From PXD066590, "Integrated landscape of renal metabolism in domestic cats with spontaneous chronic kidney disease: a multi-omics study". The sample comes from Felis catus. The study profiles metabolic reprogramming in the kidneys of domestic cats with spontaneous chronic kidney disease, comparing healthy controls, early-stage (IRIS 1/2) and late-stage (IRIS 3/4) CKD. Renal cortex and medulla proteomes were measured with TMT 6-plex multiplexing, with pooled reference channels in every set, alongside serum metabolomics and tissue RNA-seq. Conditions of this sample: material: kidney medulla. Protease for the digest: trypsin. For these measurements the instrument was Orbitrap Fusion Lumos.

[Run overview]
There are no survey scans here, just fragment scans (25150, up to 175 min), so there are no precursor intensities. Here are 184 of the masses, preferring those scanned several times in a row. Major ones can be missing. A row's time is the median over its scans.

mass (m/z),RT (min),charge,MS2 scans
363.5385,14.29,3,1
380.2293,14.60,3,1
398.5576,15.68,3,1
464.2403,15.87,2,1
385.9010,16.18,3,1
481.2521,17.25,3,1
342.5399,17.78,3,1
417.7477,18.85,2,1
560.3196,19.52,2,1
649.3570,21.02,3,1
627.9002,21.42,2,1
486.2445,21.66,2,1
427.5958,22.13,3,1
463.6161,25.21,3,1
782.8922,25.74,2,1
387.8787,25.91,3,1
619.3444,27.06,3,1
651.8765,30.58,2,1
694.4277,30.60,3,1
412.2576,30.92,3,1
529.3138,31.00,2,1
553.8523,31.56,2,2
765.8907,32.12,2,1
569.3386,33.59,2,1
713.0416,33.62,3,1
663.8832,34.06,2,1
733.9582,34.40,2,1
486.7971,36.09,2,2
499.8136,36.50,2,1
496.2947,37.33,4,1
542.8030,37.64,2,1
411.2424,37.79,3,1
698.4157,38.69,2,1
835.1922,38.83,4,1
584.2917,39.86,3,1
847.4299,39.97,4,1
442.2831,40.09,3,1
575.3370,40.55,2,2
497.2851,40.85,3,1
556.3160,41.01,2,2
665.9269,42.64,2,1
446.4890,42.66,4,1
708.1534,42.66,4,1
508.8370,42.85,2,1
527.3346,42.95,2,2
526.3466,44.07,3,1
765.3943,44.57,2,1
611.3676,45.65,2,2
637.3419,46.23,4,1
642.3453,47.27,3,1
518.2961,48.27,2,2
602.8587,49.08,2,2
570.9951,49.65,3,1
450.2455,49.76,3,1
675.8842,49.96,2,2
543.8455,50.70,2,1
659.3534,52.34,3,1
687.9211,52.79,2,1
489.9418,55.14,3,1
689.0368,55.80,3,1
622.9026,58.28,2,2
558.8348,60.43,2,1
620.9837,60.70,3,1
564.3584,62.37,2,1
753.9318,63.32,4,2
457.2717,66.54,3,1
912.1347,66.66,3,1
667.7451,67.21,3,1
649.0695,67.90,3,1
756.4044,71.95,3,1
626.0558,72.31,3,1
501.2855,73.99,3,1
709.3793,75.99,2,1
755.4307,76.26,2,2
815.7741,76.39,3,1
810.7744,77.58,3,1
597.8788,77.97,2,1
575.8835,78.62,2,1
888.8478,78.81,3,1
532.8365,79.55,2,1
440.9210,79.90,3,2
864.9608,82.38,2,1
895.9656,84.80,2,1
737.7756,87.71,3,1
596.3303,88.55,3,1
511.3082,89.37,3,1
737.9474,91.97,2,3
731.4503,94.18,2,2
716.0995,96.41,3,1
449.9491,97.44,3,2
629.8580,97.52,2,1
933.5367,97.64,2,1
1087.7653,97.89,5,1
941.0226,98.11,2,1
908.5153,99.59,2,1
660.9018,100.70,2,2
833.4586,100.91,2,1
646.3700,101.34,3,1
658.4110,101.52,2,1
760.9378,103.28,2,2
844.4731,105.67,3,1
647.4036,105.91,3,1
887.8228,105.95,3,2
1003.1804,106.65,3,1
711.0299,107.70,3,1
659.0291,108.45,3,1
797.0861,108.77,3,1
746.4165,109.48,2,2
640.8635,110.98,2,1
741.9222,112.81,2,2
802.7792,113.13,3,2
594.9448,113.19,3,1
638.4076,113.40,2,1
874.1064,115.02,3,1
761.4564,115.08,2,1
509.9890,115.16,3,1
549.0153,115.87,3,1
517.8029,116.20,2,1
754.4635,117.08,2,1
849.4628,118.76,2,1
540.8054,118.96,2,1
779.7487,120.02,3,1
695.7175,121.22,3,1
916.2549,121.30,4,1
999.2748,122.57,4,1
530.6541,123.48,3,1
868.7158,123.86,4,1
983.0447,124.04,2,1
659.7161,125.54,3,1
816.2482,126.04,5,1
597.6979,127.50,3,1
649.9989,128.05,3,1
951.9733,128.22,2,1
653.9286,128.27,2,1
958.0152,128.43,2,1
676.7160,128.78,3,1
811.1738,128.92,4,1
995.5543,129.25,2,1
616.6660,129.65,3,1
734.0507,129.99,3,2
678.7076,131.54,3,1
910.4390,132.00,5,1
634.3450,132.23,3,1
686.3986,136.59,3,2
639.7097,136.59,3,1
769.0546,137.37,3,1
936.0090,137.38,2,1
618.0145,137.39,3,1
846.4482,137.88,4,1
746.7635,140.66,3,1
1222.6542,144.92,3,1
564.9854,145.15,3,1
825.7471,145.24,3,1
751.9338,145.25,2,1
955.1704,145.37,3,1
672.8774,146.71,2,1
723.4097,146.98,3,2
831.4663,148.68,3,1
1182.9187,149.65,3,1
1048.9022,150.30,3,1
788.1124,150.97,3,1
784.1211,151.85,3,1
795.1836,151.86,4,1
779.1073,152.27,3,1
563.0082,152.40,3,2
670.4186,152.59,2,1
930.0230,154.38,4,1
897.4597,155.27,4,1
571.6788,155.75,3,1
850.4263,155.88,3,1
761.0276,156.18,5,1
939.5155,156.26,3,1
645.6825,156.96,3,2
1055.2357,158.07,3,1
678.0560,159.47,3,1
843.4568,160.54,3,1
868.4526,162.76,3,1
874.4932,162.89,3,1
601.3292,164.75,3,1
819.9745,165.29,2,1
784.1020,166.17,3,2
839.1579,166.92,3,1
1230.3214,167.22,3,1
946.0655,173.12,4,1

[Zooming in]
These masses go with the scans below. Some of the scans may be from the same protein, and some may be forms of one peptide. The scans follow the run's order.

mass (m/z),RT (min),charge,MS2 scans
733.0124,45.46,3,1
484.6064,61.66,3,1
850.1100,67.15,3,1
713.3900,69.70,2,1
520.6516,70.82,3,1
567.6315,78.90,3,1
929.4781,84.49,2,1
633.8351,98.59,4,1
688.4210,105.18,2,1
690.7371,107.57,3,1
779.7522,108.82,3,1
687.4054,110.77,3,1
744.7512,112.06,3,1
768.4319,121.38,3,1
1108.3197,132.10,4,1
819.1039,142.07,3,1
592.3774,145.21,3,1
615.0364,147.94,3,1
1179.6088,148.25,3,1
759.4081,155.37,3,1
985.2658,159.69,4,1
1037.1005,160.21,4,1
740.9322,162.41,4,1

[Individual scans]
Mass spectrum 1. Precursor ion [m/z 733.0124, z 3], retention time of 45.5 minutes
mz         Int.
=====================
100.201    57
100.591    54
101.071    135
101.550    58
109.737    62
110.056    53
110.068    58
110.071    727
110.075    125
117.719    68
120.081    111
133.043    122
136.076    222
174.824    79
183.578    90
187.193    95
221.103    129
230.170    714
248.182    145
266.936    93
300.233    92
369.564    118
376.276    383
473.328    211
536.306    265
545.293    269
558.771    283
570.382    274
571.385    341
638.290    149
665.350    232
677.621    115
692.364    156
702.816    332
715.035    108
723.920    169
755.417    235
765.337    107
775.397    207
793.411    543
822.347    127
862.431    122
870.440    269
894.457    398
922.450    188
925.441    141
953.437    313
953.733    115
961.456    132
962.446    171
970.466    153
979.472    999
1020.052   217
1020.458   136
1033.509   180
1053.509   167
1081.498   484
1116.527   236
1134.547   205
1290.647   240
Hits:
- (tmt)-WEFTC(cam)QHGEQEC(cam)K(tmt) (prob. 99%)
From: Gamma-interferon-inducible lysosomal thiol reductase (IFI30, A0ABI8AEH2)
Assignments:
imm. Q: 101.07
imm. H: 110.07
imm. F: 120.08
imm. C(cam): 133.04
whole tag: 230.17
y1: 376.28
y2: 536.31
b2: 545.29
y7(2+): 558.77
b8(2+): 638.29
y3: 665.35
b3: 692.36
b9(2+): 702.82
b4-H2O: 775.40
b4: 793.41
y5: 922.45
a5: 925.44
b5: 953.44
y6-H2O: 961.46
y6-NH3: 962.45
y6: 979.47
a6: 1053.51
b6: 1081.50
y7: 1116.53

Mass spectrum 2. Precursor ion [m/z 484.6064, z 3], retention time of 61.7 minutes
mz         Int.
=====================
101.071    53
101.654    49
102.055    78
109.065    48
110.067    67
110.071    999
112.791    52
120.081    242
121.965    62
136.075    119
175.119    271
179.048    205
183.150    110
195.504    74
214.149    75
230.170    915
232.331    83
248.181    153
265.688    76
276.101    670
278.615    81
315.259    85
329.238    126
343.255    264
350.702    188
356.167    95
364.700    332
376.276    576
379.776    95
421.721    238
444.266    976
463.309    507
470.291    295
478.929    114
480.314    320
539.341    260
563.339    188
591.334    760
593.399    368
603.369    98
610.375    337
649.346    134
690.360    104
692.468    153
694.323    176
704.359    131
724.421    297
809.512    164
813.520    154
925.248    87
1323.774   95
Hits:
- (tmt)-VDFHNFSK(tmt) (prob. 99%)
From: Potassium inwardly rectifying channel subfamily J member 1 (KCNJ1, A0ABI7YRM2)
Assignments:
imm. H: 110.07
imm. F: 120.08
whole tag: 230.17
b1: 329.24
b4(2+): 364.70
y1: 376.28
b5(2+): 421.72
b2: 444.27
y2: 463.31
p-NH3(3+): 478.93
a3: 563.34
b3: 591.33
y3: 610.38
y4: 724.42

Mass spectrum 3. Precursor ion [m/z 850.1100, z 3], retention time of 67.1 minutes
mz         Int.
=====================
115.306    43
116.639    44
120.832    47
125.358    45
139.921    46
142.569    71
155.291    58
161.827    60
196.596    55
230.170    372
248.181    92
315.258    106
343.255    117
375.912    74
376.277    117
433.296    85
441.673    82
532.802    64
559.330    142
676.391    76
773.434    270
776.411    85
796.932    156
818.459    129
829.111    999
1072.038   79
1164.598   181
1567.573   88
Hits:
- (tmt)-ITDNM(ox)FC(cam)AGYK(tmt)PNEGK(tmt) (prob. 90%)
From: Prothrombin (F2, A0ABI7XSQ2)
Assignments:
whole tag: 230.17
a1: 315.26
b1: 343.26
y1: 376.28
y2: 433.30
b3: 559.33
y4: 676.39
y5: 773.43

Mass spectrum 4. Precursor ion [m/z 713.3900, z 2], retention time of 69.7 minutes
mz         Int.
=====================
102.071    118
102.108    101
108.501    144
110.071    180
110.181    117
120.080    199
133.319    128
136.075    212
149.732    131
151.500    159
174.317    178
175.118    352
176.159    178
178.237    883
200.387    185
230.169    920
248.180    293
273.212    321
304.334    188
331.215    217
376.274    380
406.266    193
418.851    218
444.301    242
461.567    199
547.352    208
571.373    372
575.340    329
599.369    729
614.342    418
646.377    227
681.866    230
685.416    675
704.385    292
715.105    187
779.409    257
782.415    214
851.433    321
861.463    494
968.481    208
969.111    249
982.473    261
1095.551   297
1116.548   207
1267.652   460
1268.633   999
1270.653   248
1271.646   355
Hits:
- (tmt)-TLMAQSIYGGR (prob. 99%)
From: AAA+ ATPase domain-containing protein (DYNC1H1, A0ABI7XU61)
Assignments:
imm. Y: 136.08
y1: 175.12
whole tag: 230.17
b1: 331.22
b2: 444.30
b3: 575.34
b4: 646.38
p-H2O(2+): 704.39
y8: 851.43
b6: 861.46
y9: 982.47
y10: 1095.55

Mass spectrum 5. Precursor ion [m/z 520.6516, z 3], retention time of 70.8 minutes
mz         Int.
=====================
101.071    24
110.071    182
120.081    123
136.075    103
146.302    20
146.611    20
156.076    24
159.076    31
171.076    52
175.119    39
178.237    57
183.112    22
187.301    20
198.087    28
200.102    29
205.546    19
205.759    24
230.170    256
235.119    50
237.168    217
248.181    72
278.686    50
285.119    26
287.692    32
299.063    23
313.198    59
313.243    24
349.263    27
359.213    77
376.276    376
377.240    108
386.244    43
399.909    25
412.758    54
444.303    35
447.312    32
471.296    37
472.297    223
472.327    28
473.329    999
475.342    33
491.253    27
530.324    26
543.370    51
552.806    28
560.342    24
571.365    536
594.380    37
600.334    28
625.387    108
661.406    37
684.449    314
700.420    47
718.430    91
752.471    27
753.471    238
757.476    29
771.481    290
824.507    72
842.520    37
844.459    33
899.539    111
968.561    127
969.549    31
Hits:
- (tmt)-EIVLSAGSTPK(tmt) (prob. 99%)
From: AAA+ ATPase domain-containing protein (DYNC1H1, A0ABI7XU61)
Assignments:
int SA: 159.08
whole tag: 230.17
y2(2+): 237.17
y3-H2O(2+): 278.69
y3(2+): 287.69
b1: 359.21
y1: 376.28
a2: 444.30
b2: 472.30
y2: 473.33
a3: 543.37
b3: 571.37
y4: 661.41
b4: 684.45
y5-H2O: 700.42
y5: 718.43
b5-H2O: 753.47
b5: 771.48
b6-H2O: 824.51
b6: 842.52
b7: 899.54
b8-H2O: 968.56

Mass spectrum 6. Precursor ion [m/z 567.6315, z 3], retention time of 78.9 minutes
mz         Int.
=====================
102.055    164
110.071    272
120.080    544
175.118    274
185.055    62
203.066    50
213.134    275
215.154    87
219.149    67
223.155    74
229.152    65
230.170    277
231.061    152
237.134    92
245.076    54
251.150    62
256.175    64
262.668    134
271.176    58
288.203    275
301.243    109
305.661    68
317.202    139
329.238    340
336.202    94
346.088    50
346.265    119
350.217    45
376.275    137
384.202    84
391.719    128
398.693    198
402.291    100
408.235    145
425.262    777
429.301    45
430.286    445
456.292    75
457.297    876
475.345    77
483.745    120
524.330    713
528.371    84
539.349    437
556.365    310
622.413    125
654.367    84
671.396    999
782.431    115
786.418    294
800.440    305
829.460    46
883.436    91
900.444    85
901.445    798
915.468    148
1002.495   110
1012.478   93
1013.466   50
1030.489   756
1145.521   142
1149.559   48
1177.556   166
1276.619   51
Hits:
- (tmt)-VQVDDDEFVHIR (prob. 99%)
From: Cystatin domain-containing protein (CSTB, A0ABI7XP06)
Assignments:
imm. E: 102.06
imm. H: 110.07
imm. F: 120.08
y1: 175.12
int DD-CO: 203.07
y3(2+): 213.13
int HI-CO: 223.16
whole tag: 230.17
int DD: 231.06
int VH: 237.13
int DE: 245.08
int HI: 251.15
y4(2+): 262.67
y2-NH3: 271.18
y2: 288.20
a1: 301.24
b1: 329.24
y5(2+): 336.20
int DDD: 346.09
int VHI: 350.22
int FVH: 384.20
y6-H2O(2+): 391.72
y3-NH3: 408.24
y3: 425.26
a2: 429.30
b2: 457.30
y4: 524.33
a3: 528.37
b3: 556.37
b4-NH3: 654.37
b4: 671.40
y6-H2O: 782.43
b5: 786.42
y6: 800.44
b6-H2O: 883.44
b6: 901.45
y7: 915.47
a7: 1002.50
b7-H2O: 1012.48
b7-NH3: 1013.47
b7: 1030.49
y9: 1145.52
a8: 1149.56
b8: 1177.56
b9: 1276.62

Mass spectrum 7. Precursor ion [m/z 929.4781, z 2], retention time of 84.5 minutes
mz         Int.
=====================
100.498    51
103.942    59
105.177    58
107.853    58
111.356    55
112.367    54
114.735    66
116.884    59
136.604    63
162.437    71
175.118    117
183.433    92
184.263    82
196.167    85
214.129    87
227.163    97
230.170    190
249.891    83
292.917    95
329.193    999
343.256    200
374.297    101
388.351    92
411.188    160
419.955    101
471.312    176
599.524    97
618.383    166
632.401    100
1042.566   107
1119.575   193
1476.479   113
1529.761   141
Hits:
- (tmt)-IQFVGAC(cam)NPPTDPGR (prob. 90%)
From: AAA+ ATPase domain-containing protein (DYNC1H1, A0ABI7XU61)
Assignments:
y1: 175.12
y2-H2O: 214.13
whole tag: 230.17
y3: 329.19
b1: 343.26
int PPTD: 411.19
b2: 471.31
b3: 618.38
b8: 1119.58
b12: 1529.76

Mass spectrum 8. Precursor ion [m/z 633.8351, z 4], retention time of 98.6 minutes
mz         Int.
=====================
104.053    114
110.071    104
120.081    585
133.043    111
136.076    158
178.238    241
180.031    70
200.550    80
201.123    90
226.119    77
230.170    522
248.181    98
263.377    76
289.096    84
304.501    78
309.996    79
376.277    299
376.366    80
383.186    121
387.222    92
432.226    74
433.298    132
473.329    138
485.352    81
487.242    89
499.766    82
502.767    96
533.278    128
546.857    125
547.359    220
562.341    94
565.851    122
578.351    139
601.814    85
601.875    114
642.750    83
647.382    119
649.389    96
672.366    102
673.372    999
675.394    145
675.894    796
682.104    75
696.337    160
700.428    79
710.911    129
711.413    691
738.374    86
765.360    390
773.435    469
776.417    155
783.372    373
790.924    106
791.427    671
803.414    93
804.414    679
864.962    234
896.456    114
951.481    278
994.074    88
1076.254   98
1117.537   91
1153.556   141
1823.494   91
Relative to scan 3, the neutral mass is about 16.00 Da lighter. Recurring here: that scan's y1, y2 and y5.
Hits:
- (tmt)-ITDNMFC(cam)AGYK(tmt)PNEGK(tmt) (prob. 99%)
From: Prothrombin (F2, A0ABI7XSQ2)
Assignments:
imm. M: 104.05
imm. F: 120.08
imm. C(cam): 133.04
imm. Y: 136.08
whole tag: 230.17
int C(cam)AG: 289.10
y1: 376.28
y5(2+): 387.22
y2: 433.30
y3: 562.34
y6(2+): 565.85
int GYK(tmt): 578.35
y7(2+): 647.38
int AGYK(tmt): 649.39
b4: 673.37
y8(2+): 675.89
y9(2+): 711.41
y5: 773.44
a5: 776.42
y10(2+): 791.43
b5: 804.41
y11(2+): 864.96
b6: 951.48

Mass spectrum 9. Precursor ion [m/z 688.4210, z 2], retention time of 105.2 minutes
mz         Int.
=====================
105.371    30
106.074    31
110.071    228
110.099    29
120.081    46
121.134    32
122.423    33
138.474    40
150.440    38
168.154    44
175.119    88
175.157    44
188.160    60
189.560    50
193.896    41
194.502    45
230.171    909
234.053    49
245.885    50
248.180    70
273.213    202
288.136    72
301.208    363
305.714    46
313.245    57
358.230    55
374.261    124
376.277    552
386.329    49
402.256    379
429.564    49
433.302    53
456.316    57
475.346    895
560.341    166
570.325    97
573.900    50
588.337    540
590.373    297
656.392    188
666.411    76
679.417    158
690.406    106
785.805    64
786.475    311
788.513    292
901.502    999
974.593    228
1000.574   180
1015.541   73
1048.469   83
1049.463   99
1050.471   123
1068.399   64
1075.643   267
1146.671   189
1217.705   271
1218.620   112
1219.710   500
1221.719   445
Hits: no confident match

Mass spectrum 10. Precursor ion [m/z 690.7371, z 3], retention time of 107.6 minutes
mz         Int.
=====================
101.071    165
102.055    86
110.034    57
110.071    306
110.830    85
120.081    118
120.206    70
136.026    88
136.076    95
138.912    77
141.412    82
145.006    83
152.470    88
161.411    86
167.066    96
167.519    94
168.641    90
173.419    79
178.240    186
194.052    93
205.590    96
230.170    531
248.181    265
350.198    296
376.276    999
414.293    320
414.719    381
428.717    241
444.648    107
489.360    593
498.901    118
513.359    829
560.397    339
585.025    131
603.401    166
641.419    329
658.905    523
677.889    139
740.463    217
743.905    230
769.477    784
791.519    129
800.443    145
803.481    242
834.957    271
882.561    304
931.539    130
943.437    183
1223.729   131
Hits:
- (tmt)-ALVQQLQEQNEALK(tmt) (prob. 99%)
From: FYVE and coiled-coil domain containing 1 (FYCO1, A0ABI7Z9W9)
Assignments:
imm. Q: 101.07
imm. E: 102.06
whole tag: 230.17
y1: 376.28
b2: 414.29
y2: 489.36
b3: 513.36
y3: 560.40
b4: 641.42
b5: 769.48
y5: 803.48
b6: 882.56
y6: 931.54

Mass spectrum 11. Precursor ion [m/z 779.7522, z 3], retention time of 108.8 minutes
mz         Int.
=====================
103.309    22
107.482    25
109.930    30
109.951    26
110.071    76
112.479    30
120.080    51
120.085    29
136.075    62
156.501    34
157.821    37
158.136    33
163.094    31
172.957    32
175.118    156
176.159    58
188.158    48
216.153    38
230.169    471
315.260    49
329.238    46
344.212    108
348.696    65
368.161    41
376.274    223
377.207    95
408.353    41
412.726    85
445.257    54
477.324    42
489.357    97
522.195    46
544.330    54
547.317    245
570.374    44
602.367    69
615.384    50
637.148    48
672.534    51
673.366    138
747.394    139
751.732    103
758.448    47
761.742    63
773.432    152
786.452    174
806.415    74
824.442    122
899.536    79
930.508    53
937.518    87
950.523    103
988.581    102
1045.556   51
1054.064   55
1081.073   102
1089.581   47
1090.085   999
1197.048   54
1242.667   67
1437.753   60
Hits: unidentified

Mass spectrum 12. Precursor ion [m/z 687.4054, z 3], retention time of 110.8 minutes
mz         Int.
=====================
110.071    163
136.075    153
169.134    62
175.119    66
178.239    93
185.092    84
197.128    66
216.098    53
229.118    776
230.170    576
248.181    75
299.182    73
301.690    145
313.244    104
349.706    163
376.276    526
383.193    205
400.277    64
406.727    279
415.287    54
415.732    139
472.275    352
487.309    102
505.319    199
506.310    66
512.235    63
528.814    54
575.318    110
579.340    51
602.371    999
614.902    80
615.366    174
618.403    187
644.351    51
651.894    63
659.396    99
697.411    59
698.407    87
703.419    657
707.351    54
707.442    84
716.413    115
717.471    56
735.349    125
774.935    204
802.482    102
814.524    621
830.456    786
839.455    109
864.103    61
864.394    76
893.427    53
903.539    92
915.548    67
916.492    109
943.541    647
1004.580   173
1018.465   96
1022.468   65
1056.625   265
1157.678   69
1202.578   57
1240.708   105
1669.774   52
Hits:
- (tmt)-GISQTNLITTVTPEK(tmt) (prob. 99%)
From: FERM domain-containing protein (EPB41L3, A0ABI7W948)
Assignments:
int SQ: 216.10
whole tag: 230.17
y3(2+): 301.69
y1: 376.28
b2: 400.28
b3: 487.31
y2: 505.32
y3: 602.37
b4: 615.37
b5-H2O: 698.41
y4: 703.42
b5: 716.41
y5: 802.48
b6: 830.46
y6: 903.54
a7: 915.55
b7: 943.54
y7: 1004.58
b8: 1056.63
b9: 1157.68
b10-H2O: 1240.71

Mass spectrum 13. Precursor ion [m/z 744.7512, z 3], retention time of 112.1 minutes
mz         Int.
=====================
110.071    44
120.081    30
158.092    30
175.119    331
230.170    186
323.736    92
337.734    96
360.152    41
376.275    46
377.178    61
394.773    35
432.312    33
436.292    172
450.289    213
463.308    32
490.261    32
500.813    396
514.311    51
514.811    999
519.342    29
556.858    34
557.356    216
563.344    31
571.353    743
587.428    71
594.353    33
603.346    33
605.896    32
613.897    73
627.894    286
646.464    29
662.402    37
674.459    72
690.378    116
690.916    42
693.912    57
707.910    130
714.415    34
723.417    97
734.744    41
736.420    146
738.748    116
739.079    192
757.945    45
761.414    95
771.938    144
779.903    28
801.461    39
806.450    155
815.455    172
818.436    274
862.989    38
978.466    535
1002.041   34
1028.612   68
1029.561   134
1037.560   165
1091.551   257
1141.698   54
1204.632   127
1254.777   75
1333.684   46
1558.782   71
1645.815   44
Hits:
- (tmt)-K(tmt)SPQELLC(cam)GASLISDR (prob. 99%)
From: Prothrombin (F2, A0ABI7XSQ2)
Assignments:
y1-NH3: 158.09
y1: 175.12
whole tag: 230.17
b2(2+): 337.73
y3-NH3: 360.15
y3: 377.18
b4(2+): 450.29
y4: 490.26
b5(2+): 514.81
b6(2+): 571.35
b1: 587.43
y5: 603.35
b7(2+): 627.89
a2: 646.46
b2: 674.46
y6: 690.38
b8(2+): 707.91
b9(2+): 736.42
p-H2O(3+): 738.75
p-NH3(3+): 739.08
y7: 761.41
b10(2+): 771.94
y14(2+): 779.90
b11-H2O(2+): 806.45
b11(2+): 815.46
y8: 818.44
b12-H2O(2+): 862.99
y9: 978.47
b5: 1028.61
b15(2+): 1029.56
y10: 1091.55
b6: 1141.70
y11: 1204.63
b7: 1254.78
y12: 1333.68
y14: 1558.78
y15: 1645.82

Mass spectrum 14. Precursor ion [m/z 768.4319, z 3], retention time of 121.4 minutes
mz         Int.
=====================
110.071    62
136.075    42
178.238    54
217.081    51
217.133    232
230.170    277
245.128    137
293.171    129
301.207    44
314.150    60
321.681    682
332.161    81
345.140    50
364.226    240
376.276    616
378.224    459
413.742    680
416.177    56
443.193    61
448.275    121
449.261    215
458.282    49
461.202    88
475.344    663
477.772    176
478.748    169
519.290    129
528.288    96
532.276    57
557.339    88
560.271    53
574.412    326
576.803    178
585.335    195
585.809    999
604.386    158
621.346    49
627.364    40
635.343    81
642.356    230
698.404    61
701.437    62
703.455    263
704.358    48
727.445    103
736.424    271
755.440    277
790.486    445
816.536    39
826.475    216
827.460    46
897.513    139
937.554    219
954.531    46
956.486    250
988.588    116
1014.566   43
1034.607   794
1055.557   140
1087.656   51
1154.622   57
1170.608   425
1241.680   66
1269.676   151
Hits:
- (tmt)-AFHGLAAGTDVPFSEVVK(tmt) (prob. 99%)
From: Xylulose kinase (XYLB, A0ABI7WP69)
Assignments:
imm. H: 110.07
int TD: 217.08
int PF-CO: 217.13
whole tag: 230.17
int PF: 245.13
b3(2+): 293.17
b1: 301.21
int PFS-H2O: 314.15
b4(2+): 321.68
int PFS: 332.16
int AGTD: 345.14
y1: 376.28
b5(2+): 378.22
b6(2+): 413.74
b2: 448.28
b7(2+): 449.26
int PFSE: 461.20
y2: 475.34
b8(2+): 477.77
b9-H2O(2+): 519.29
a3: 557.34
int PFSEV: 560.27
y3: 574.41
b10-H2O(2+): 576.80
b3: 585.34
b10(2+): 585.81
b11(2+): 635.34
b4: 642.36
y4: 703.46
a5: 727.45
b5: 755.44
y5: 790.49
b6: 826.48
b7: 897.51
y6: 937.55
b8: 954.53
y7: 1034.61
b10: 1170.61
a11: 1241.68
b11: 1269.68

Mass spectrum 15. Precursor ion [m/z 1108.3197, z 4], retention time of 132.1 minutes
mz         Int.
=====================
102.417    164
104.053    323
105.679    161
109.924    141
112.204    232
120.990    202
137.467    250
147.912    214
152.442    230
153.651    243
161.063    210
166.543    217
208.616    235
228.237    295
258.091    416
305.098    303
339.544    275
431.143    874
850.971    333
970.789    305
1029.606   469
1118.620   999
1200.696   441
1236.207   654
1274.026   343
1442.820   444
Hits:
- (ac)-MMC(cam)GAPSATQPATAETQAIADQVK(tmt)PQLEEQENK(tmt)K(tmt) (prob. 60%)
- anything else (prob. 40%)
From: Cystatin domain-containing protein (CSTB, A0ABI7XP06), if the peptide is right
Assignments:
imm. M: 104.05
b2: 305.10
y10(2+): 850.97
y11(2+): 1029.61
y24(3+): 1118.62
y14(2+): 1200.70
y15(2+): 1236.21
y19(2+): 1442.82

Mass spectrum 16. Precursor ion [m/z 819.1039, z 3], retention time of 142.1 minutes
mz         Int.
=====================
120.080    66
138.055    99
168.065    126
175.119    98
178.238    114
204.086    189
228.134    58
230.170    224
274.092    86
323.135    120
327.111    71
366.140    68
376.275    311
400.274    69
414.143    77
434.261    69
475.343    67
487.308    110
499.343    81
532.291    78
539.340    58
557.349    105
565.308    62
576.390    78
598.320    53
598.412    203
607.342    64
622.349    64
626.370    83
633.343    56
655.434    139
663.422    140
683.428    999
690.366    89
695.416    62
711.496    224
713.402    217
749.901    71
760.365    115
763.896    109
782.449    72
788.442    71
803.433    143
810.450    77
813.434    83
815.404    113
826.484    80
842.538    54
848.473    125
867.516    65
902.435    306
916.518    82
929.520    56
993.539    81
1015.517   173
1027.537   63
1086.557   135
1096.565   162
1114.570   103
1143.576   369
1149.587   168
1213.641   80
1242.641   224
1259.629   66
Hits:
- (tmt)-LGSPVPSC(cam)SVVGAISSYYVQR (prob. 99%)
From: Xylulose kinase (XYLB, A0ABI7WP69)
Assignments:
y1: 175.12
int VGA: 228.13
whole tag: 230.17
b2: 400.27
b3: 487.31
y4: 565.31
a5: 655.43
b5: 683.43
y6: 815.40
b7: 867.52
y7: 902.44
y8: 1015.52
b8: 1027.54
y9: 1086.56
b9-H2O: 1096.57
b9: 1114.57
y10: 1143.58
b10: 1213.64
y11: 1242.64

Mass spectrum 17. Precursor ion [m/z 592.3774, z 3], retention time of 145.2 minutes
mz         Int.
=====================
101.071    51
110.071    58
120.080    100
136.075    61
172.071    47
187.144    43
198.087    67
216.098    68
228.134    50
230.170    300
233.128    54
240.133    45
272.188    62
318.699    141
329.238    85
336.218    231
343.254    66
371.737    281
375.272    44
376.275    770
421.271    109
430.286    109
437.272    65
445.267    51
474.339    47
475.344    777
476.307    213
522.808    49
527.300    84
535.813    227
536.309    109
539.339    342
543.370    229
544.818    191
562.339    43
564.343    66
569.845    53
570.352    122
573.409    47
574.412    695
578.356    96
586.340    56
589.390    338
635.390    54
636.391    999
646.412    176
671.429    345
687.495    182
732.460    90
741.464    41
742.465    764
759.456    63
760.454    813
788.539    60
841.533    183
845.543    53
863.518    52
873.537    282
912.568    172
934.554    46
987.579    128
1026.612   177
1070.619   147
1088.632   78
Hits:
- (tmt)-VFIGNLNTLVVK(tmt) (prob. 99%)
From: RRM domain-containing protein (HNRNPC, A0ABI7XH28)
Assignments:
imm. F: 120.08
int GN: 172.07
int NT-H2O: 198.09
int NT: 216.10
int NL: 228.13
whole tag: 230.17
b1: 329.24
y1: 376.28
y2: 475.34
b2: 476.31
y3: 574.41
b3: 589.39
b4: 646.41
y4: 687.50
a5: 732.46
b5: 760.45
y5: 788.54
a6: 845.54
b6: 873.54
b7: 987.58
b8-H2O: 1070.62
b8: 1088.63
Probably co-isolated: (tmt)-SLLQAVANLPYK(tmt) [z=3] - b2 430.29, y2 539.34, b3 543.37, y3 636.39, b4 671.43, b5 742.47, b6 841.53, y5 863.52, b7 912.57, y6 934.55, b8 1026.61

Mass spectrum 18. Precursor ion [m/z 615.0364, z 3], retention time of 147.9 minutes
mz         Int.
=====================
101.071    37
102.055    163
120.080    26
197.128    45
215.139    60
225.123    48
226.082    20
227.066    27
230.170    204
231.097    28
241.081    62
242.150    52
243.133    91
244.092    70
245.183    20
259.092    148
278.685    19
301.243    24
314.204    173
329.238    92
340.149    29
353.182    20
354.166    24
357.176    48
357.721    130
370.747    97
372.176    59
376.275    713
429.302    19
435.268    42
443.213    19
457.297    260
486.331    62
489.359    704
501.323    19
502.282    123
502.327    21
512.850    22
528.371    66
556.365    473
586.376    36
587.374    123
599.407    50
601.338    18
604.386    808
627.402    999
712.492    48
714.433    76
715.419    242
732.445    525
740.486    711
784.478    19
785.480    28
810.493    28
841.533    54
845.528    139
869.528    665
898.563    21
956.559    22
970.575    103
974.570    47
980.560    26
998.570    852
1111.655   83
Hits:
- (tmt)-VQVALEELQDLK(tmt) (prob. 99%)
From: AAA+ ATPase domain-containing protein (DYNC1H1, A0ABI7XU61)
Assignments:
imm. Q: 101.07
imm. E: 102.06
int LE-CO: 215.14
int LE-H2O: 225.12
whole tag: 230.17
int EE-CO: 231.10
int EE-H2O: 241.08
int LQ: 242.15
int LE: 243.13
int QD: 244.09
y2(2+): 245.18
int EE: 259.09
a1: 301.24
b1: 329.24
int LEE-H2O: 354.17
int LQD: 357.18
y4-H2O(2+): 357.72
int LEE: 372.18
y1: 376.28
a2: 429.30
int ALEE: 443.21
b2: 457.30
y2: 489.36
a3: 528.37
b3: 556.37
y3-H2O: 586.38
a4: 599.41
y3: 604.39
b4: 627.40
a5: 712.49
y4-H2O: 714.43
y4-NH3: 715.42
y4: 732.45
b5: 740.49
a6: 841.53
y5: 845.53
b6: 869.53
y6-H2O: 956.56
a7: 970.58
y6: 974.57
b7-H2O: 980.56
b7: 998.57
b8: 1111.66

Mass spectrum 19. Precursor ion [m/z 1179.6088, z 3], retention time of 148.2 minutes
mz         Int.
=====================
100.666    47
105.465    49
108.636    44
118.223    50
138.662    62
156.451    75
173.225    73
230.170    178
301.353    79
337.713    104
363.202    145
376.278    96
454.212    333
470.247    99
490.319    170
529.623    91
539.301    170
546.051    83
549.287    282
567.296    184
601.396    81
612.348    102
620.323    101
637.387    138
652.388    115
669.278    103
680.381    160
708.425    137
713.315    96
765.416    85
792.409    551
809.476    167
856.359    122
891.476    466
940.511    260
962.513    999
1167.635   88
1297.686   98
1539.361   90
Hits: unknown

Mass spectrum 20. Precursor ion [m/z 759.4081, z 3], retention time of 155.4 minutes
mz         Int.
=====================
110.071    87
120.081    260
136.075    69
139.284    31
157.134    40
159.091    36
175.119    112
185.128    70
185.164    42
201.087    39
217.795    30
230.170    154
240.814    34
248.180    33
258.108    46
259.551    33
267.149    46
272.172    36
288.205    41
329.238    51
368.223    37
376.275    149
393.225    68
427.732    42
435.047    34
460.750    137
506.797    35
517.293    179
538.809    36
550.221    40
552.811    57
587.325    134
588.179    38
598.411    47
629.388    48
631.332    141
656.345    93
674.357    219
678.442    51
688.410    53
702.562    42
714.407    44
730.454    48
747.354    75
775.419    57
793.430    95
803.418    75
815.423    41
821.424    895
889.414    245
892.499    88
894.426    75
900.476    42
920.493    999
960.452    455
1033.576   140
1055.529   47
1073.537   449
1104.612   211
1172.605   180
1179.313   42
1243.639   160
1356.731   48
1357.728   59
Hits:
- (tmt)-IEDSFVIAVLAEETHAFR (prob. 99%)
From: Microsomal triglyceride transfer protein large subunit (MTTP, A0ABI7ZNJ9)
Assignments:
imm. H: 110.07
imm. F: 120.08
int IA-CO: 157.13
y1: 175.12
int IA: 185.13
int AE: 201.09
whole tag: 230.17
y3: 393.23
b3: 587.33
y5: 631.33
b4-H2O: 656.35
b4: 674.36
a5: 793.43
b5-H2O: 803.42
b5: 821.42
y7: 889.41
a6: 892.50
b6: 920.49
y8: 960.45
b7: 1033.58
y9-H2O: 1055.53
y9: 1073.54
b8: 1104.61
y10: 1172.61
y11: 1243.64
y12: 1356.73
y12+i: 1357.73

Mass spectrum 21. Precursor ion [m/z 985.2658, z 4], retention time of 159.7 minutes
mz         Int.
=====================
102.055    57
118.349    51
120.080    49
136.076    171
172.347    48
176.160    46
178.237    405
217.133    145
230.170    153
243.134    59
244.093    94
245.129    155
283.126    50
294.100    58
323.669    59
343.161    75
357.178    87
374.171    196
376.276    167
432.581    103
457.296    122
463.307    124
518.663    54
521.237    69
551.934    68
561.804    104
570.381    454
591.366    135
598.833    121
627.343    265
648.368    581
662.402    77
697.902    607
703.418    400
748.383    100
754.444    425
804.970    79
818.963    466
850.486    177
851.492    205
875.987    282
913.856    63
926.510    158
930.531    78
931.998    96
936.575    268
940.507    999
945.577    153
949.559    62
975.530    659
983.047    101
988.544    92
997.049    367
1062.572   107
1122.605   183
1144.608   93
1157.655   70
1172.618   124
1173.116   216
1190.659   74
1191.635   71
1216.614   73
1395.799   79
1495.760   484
Hits:
- (tmt)-SAIRDNNPVVVLENELMYGVPFEFPSEAQSK(tmt) (prob. 99%)
From: Pyruvate dehydrogenase E1 component subunit beta (PDHB, A0ABI7YSZ8)
Assignments:
imm. E: 102.06
imm. F: 120.08
imm. Y: 136.08
int PF-CO: 217.13
whole tag: 230.17
int LE: 243.13
int EN: 244.09
int PF: 245.13
int LEN: 357.18
int PFE: 374.17
y1: 376.28
y2: 463.31
int PFEF: 521.24
y8(2+): 561.80
y3: 591.37
b9(2+): 598.83
b10(2+): 648.37
y4: 662.40
b11(2+): 697.90
y11(2+): 748.38
b12(2+): 754.44
b13(2+): 818.96
b14(2+): 875.99
b15-NH3(2+): 932.00
b15(2+): 940.51
y7: 975.53
b16-NH3(2+): 988.54
b16(2+): 997.05
b17(2+): 1062.57
y8: 1122.61
b19(2+): 1172.62
b19(2+)+i: 1173.12
y11: 1495.76
Probably co-isolated: (tmt)-NIIPFDQMTIEDLNEVFPETK(tmt) [z=3] - b2 457.30, b3 570.38, y4 703.42, y5 850.49, y6 949.56

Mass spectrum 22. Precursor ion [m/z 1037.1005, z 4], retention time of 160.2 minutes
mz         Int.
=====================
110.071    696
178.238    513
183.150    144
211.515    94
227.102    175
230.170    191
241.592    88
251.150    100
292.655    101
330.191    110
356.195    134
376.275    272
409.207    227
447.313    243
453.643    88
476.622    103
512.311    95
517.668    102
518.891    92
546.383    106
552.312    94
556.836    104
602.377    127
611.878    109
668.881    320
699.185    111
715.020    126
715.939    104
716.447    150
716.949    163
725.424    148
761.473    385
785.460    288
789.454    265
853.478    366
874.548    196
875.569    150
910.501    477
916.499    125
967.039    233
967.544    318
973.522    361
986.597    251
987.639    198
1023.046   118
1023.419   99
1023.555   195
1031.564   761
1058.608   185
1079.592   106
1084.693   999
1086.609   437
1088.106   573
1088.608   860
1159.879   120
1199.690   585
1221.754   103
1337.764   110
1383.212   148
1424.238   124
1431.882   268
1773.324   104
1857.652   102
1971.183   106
Hits:
- (tmt)-IAELEMGLLHLQQNIEIPEISLPIHPIITNVAK(tmt) (prob. 99%)
From: AAA+ ATPase domain-containing protein (DYNC1H1, A0ABI7XU61)
Assignments:
imm. H: 110.07
int PE: 227.10
whole tag: 230.17
int LH: 251.15
int QNI: 356.20
y1: 376.28
y2: 447.31
y3: 546.38
y9-H2O(2+): 602.38
b10(2+): 668.88
y11(2+): 716.45
y11(2+)+i: 716.95
b11(2+): 725.42
y5: 761.47
b5: 785.46
b12(2+): 789.45
b13(2+): 853.48
y6: 874.55
b14(2+): 910.50
b6: 916.50
b15(2+): 967.04
b15(2+)+i: 967.54
b7: 973.52
y7: 987.64
b16-NH3(2+): 1023.05
b16-NH3(2+)+i: 1023.56
b16(2+): 1031.56
a8: 1058.61
b17-NH3(2+): 1079.59
y8: 1084.69
b8: 1086.61
b17(2+): 1088.11
b17(2+)+i: 1088.61
b9: 1199.69
y9: 1221.75
y11: 1431.88
y16: 1971.18

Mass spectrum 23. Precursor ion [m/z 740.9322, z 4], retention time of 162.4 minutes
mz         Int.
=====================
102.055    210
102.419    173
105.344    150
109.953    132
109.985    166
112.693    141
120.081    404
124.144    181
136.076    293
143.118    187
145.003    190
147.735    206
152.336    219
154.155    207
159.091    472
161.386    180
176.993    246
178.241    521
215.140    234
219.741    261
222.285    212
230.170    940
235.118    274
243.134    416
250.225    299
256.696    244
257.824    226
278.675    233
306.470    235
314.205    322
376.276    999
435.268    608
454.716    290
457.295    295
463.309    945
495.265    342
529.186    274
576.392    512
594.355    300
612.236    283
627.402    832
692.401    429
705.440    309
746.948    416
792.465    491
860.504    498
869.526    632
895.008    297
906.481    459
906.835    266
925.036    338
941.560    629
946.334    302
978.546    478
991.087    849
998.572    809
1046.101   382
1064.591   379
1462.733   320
Hits:
- (tmt)-VQVALEELQDLK(tmt)GVWSELSK(tmt) as its M+2 isotope (prob. 98%)
From: AAA+ ATPase domain-containing protein (DYNC1H1, A0ABI7XU61)
Assignments:
imm. E: 102.06
imm. W: 159.09
whole tag: 230.17
y1: 376.28
b2: 457.30
y2: 463.31
y3: 576.39
b4: 627.40
y4: 705.44
y5: 792.47
y11(2+): 860.50
b6: 869.53
b13(2+): 941.56
y6: 978.55
b14(2+): 991.09
b7: 998.57

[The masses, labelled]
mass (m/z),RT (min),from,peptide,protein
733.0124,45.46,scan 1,(tmt)-WEFTC(cam)QHGEQEC(cam)K(tmt),IFI30
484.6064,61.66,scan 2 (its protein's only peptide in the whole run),(tmt)-VDFHNFSK(tmt),KCNJ1 (rests on one peptide)
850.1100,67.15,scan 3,(tmt)-ITDNM(ox)FC(cam)AGYK(tmt)PNEGK(tmt),Prothrombin (A0ABI7XSQ2)
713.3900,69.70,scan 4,(tmt)-TLMAQSIYGGR,DYNC1H1
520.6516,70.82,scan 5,(tmt)-EIVLSAGSTPK(tmt),DYNC1H1
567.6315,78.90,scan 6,(tmt)-VQVDDDEFVHIR,CSTB
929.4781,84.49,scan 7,(tmt)-IQFVGAC(cam)NPPTDPGR,DYNC1H1
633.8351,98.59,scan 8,(tmt)-ITDNMFC(cam)AGYK(tmt)PNEGK(tmt),Prothrombin (A0ABI7XSQ2)
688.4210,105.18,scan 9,unknown,-
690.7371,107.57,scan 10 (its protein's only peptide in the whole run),(tmt)-ALVQQLQEQNEALK(tmt),FYCO1 (rests on one peptide)
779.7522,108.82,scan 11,unknown,-
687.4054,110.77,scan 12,(tmt)-GISQTNLITTVTPEK(tmt),EPB41L3
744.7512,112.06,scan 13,(tmt)-K(tmt)SPQELLC(cam)GASLISDR,Prothrombin (A0ABI7XSQ2)
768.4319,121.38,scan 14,(tmt)-AFHGLAAGTDVPFSEVVK(tmt),XYLB
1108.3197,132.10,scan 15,(ac)-MMC(cam)GAPSATQPATAETQAIADQVK(tmt)PQLEEQENK(tmt)K(tmt) (uncertain),"CSTB, if the peptide is right"
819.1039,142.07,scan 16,(tmt)-LGSPVPSC(cam)SVVGAISSYYVQR,XYLB
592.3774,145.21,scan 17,(tmt)-VFIGNLNTLVVK(tmt),HNRNPC
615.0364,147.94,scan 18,(tmt)-VQVALEELQDLK(tmt),DYNC1H1
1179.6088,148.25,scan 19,unknown,-
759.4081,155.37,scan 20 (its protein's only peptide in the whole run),(tmt)-IEDSFVIAVLAEETHAFR,MTTP (rests on one peptide)
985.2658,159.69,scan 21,(tmt)-SAIRDNNPVVVLENELMYGVPFEFPSEAQSK(tmt),PDHB
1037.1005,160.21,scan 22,(tmt)-IAELEMGLLHLQQNIEIPEISLPIHPIITNVAK(tmt),DYNC1H1
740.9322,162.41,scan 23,(tmt)-VQVALEELQDLK(tmt)GVWSELSK(tmt) as its M+2 isotope,DYNC1H1

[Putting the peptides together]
- Scans 3, 8 and 13: 2 peptides of Prothrombin (F2, A0ABI7XSQ2). These scans cover residues 384-399 and 544-559 of its 622 residues.
- Scans 4, 5, 7, 18, 22 and 23: 6 peptides of AAA+ ATPase domain-containing protein (DYNC1H1, A0ABI7XU61). These scans cover residues 186-218, 1319-1338, 2706-2720, 3913-3923 and 4245-4255 of its 4447 residues.
- Scans 14 and 16: 2 peptides of Xylulose kinase (XYLB, A0ABI7WP69). These scans cover residues 245-265 and 477-494 of its 553 residues.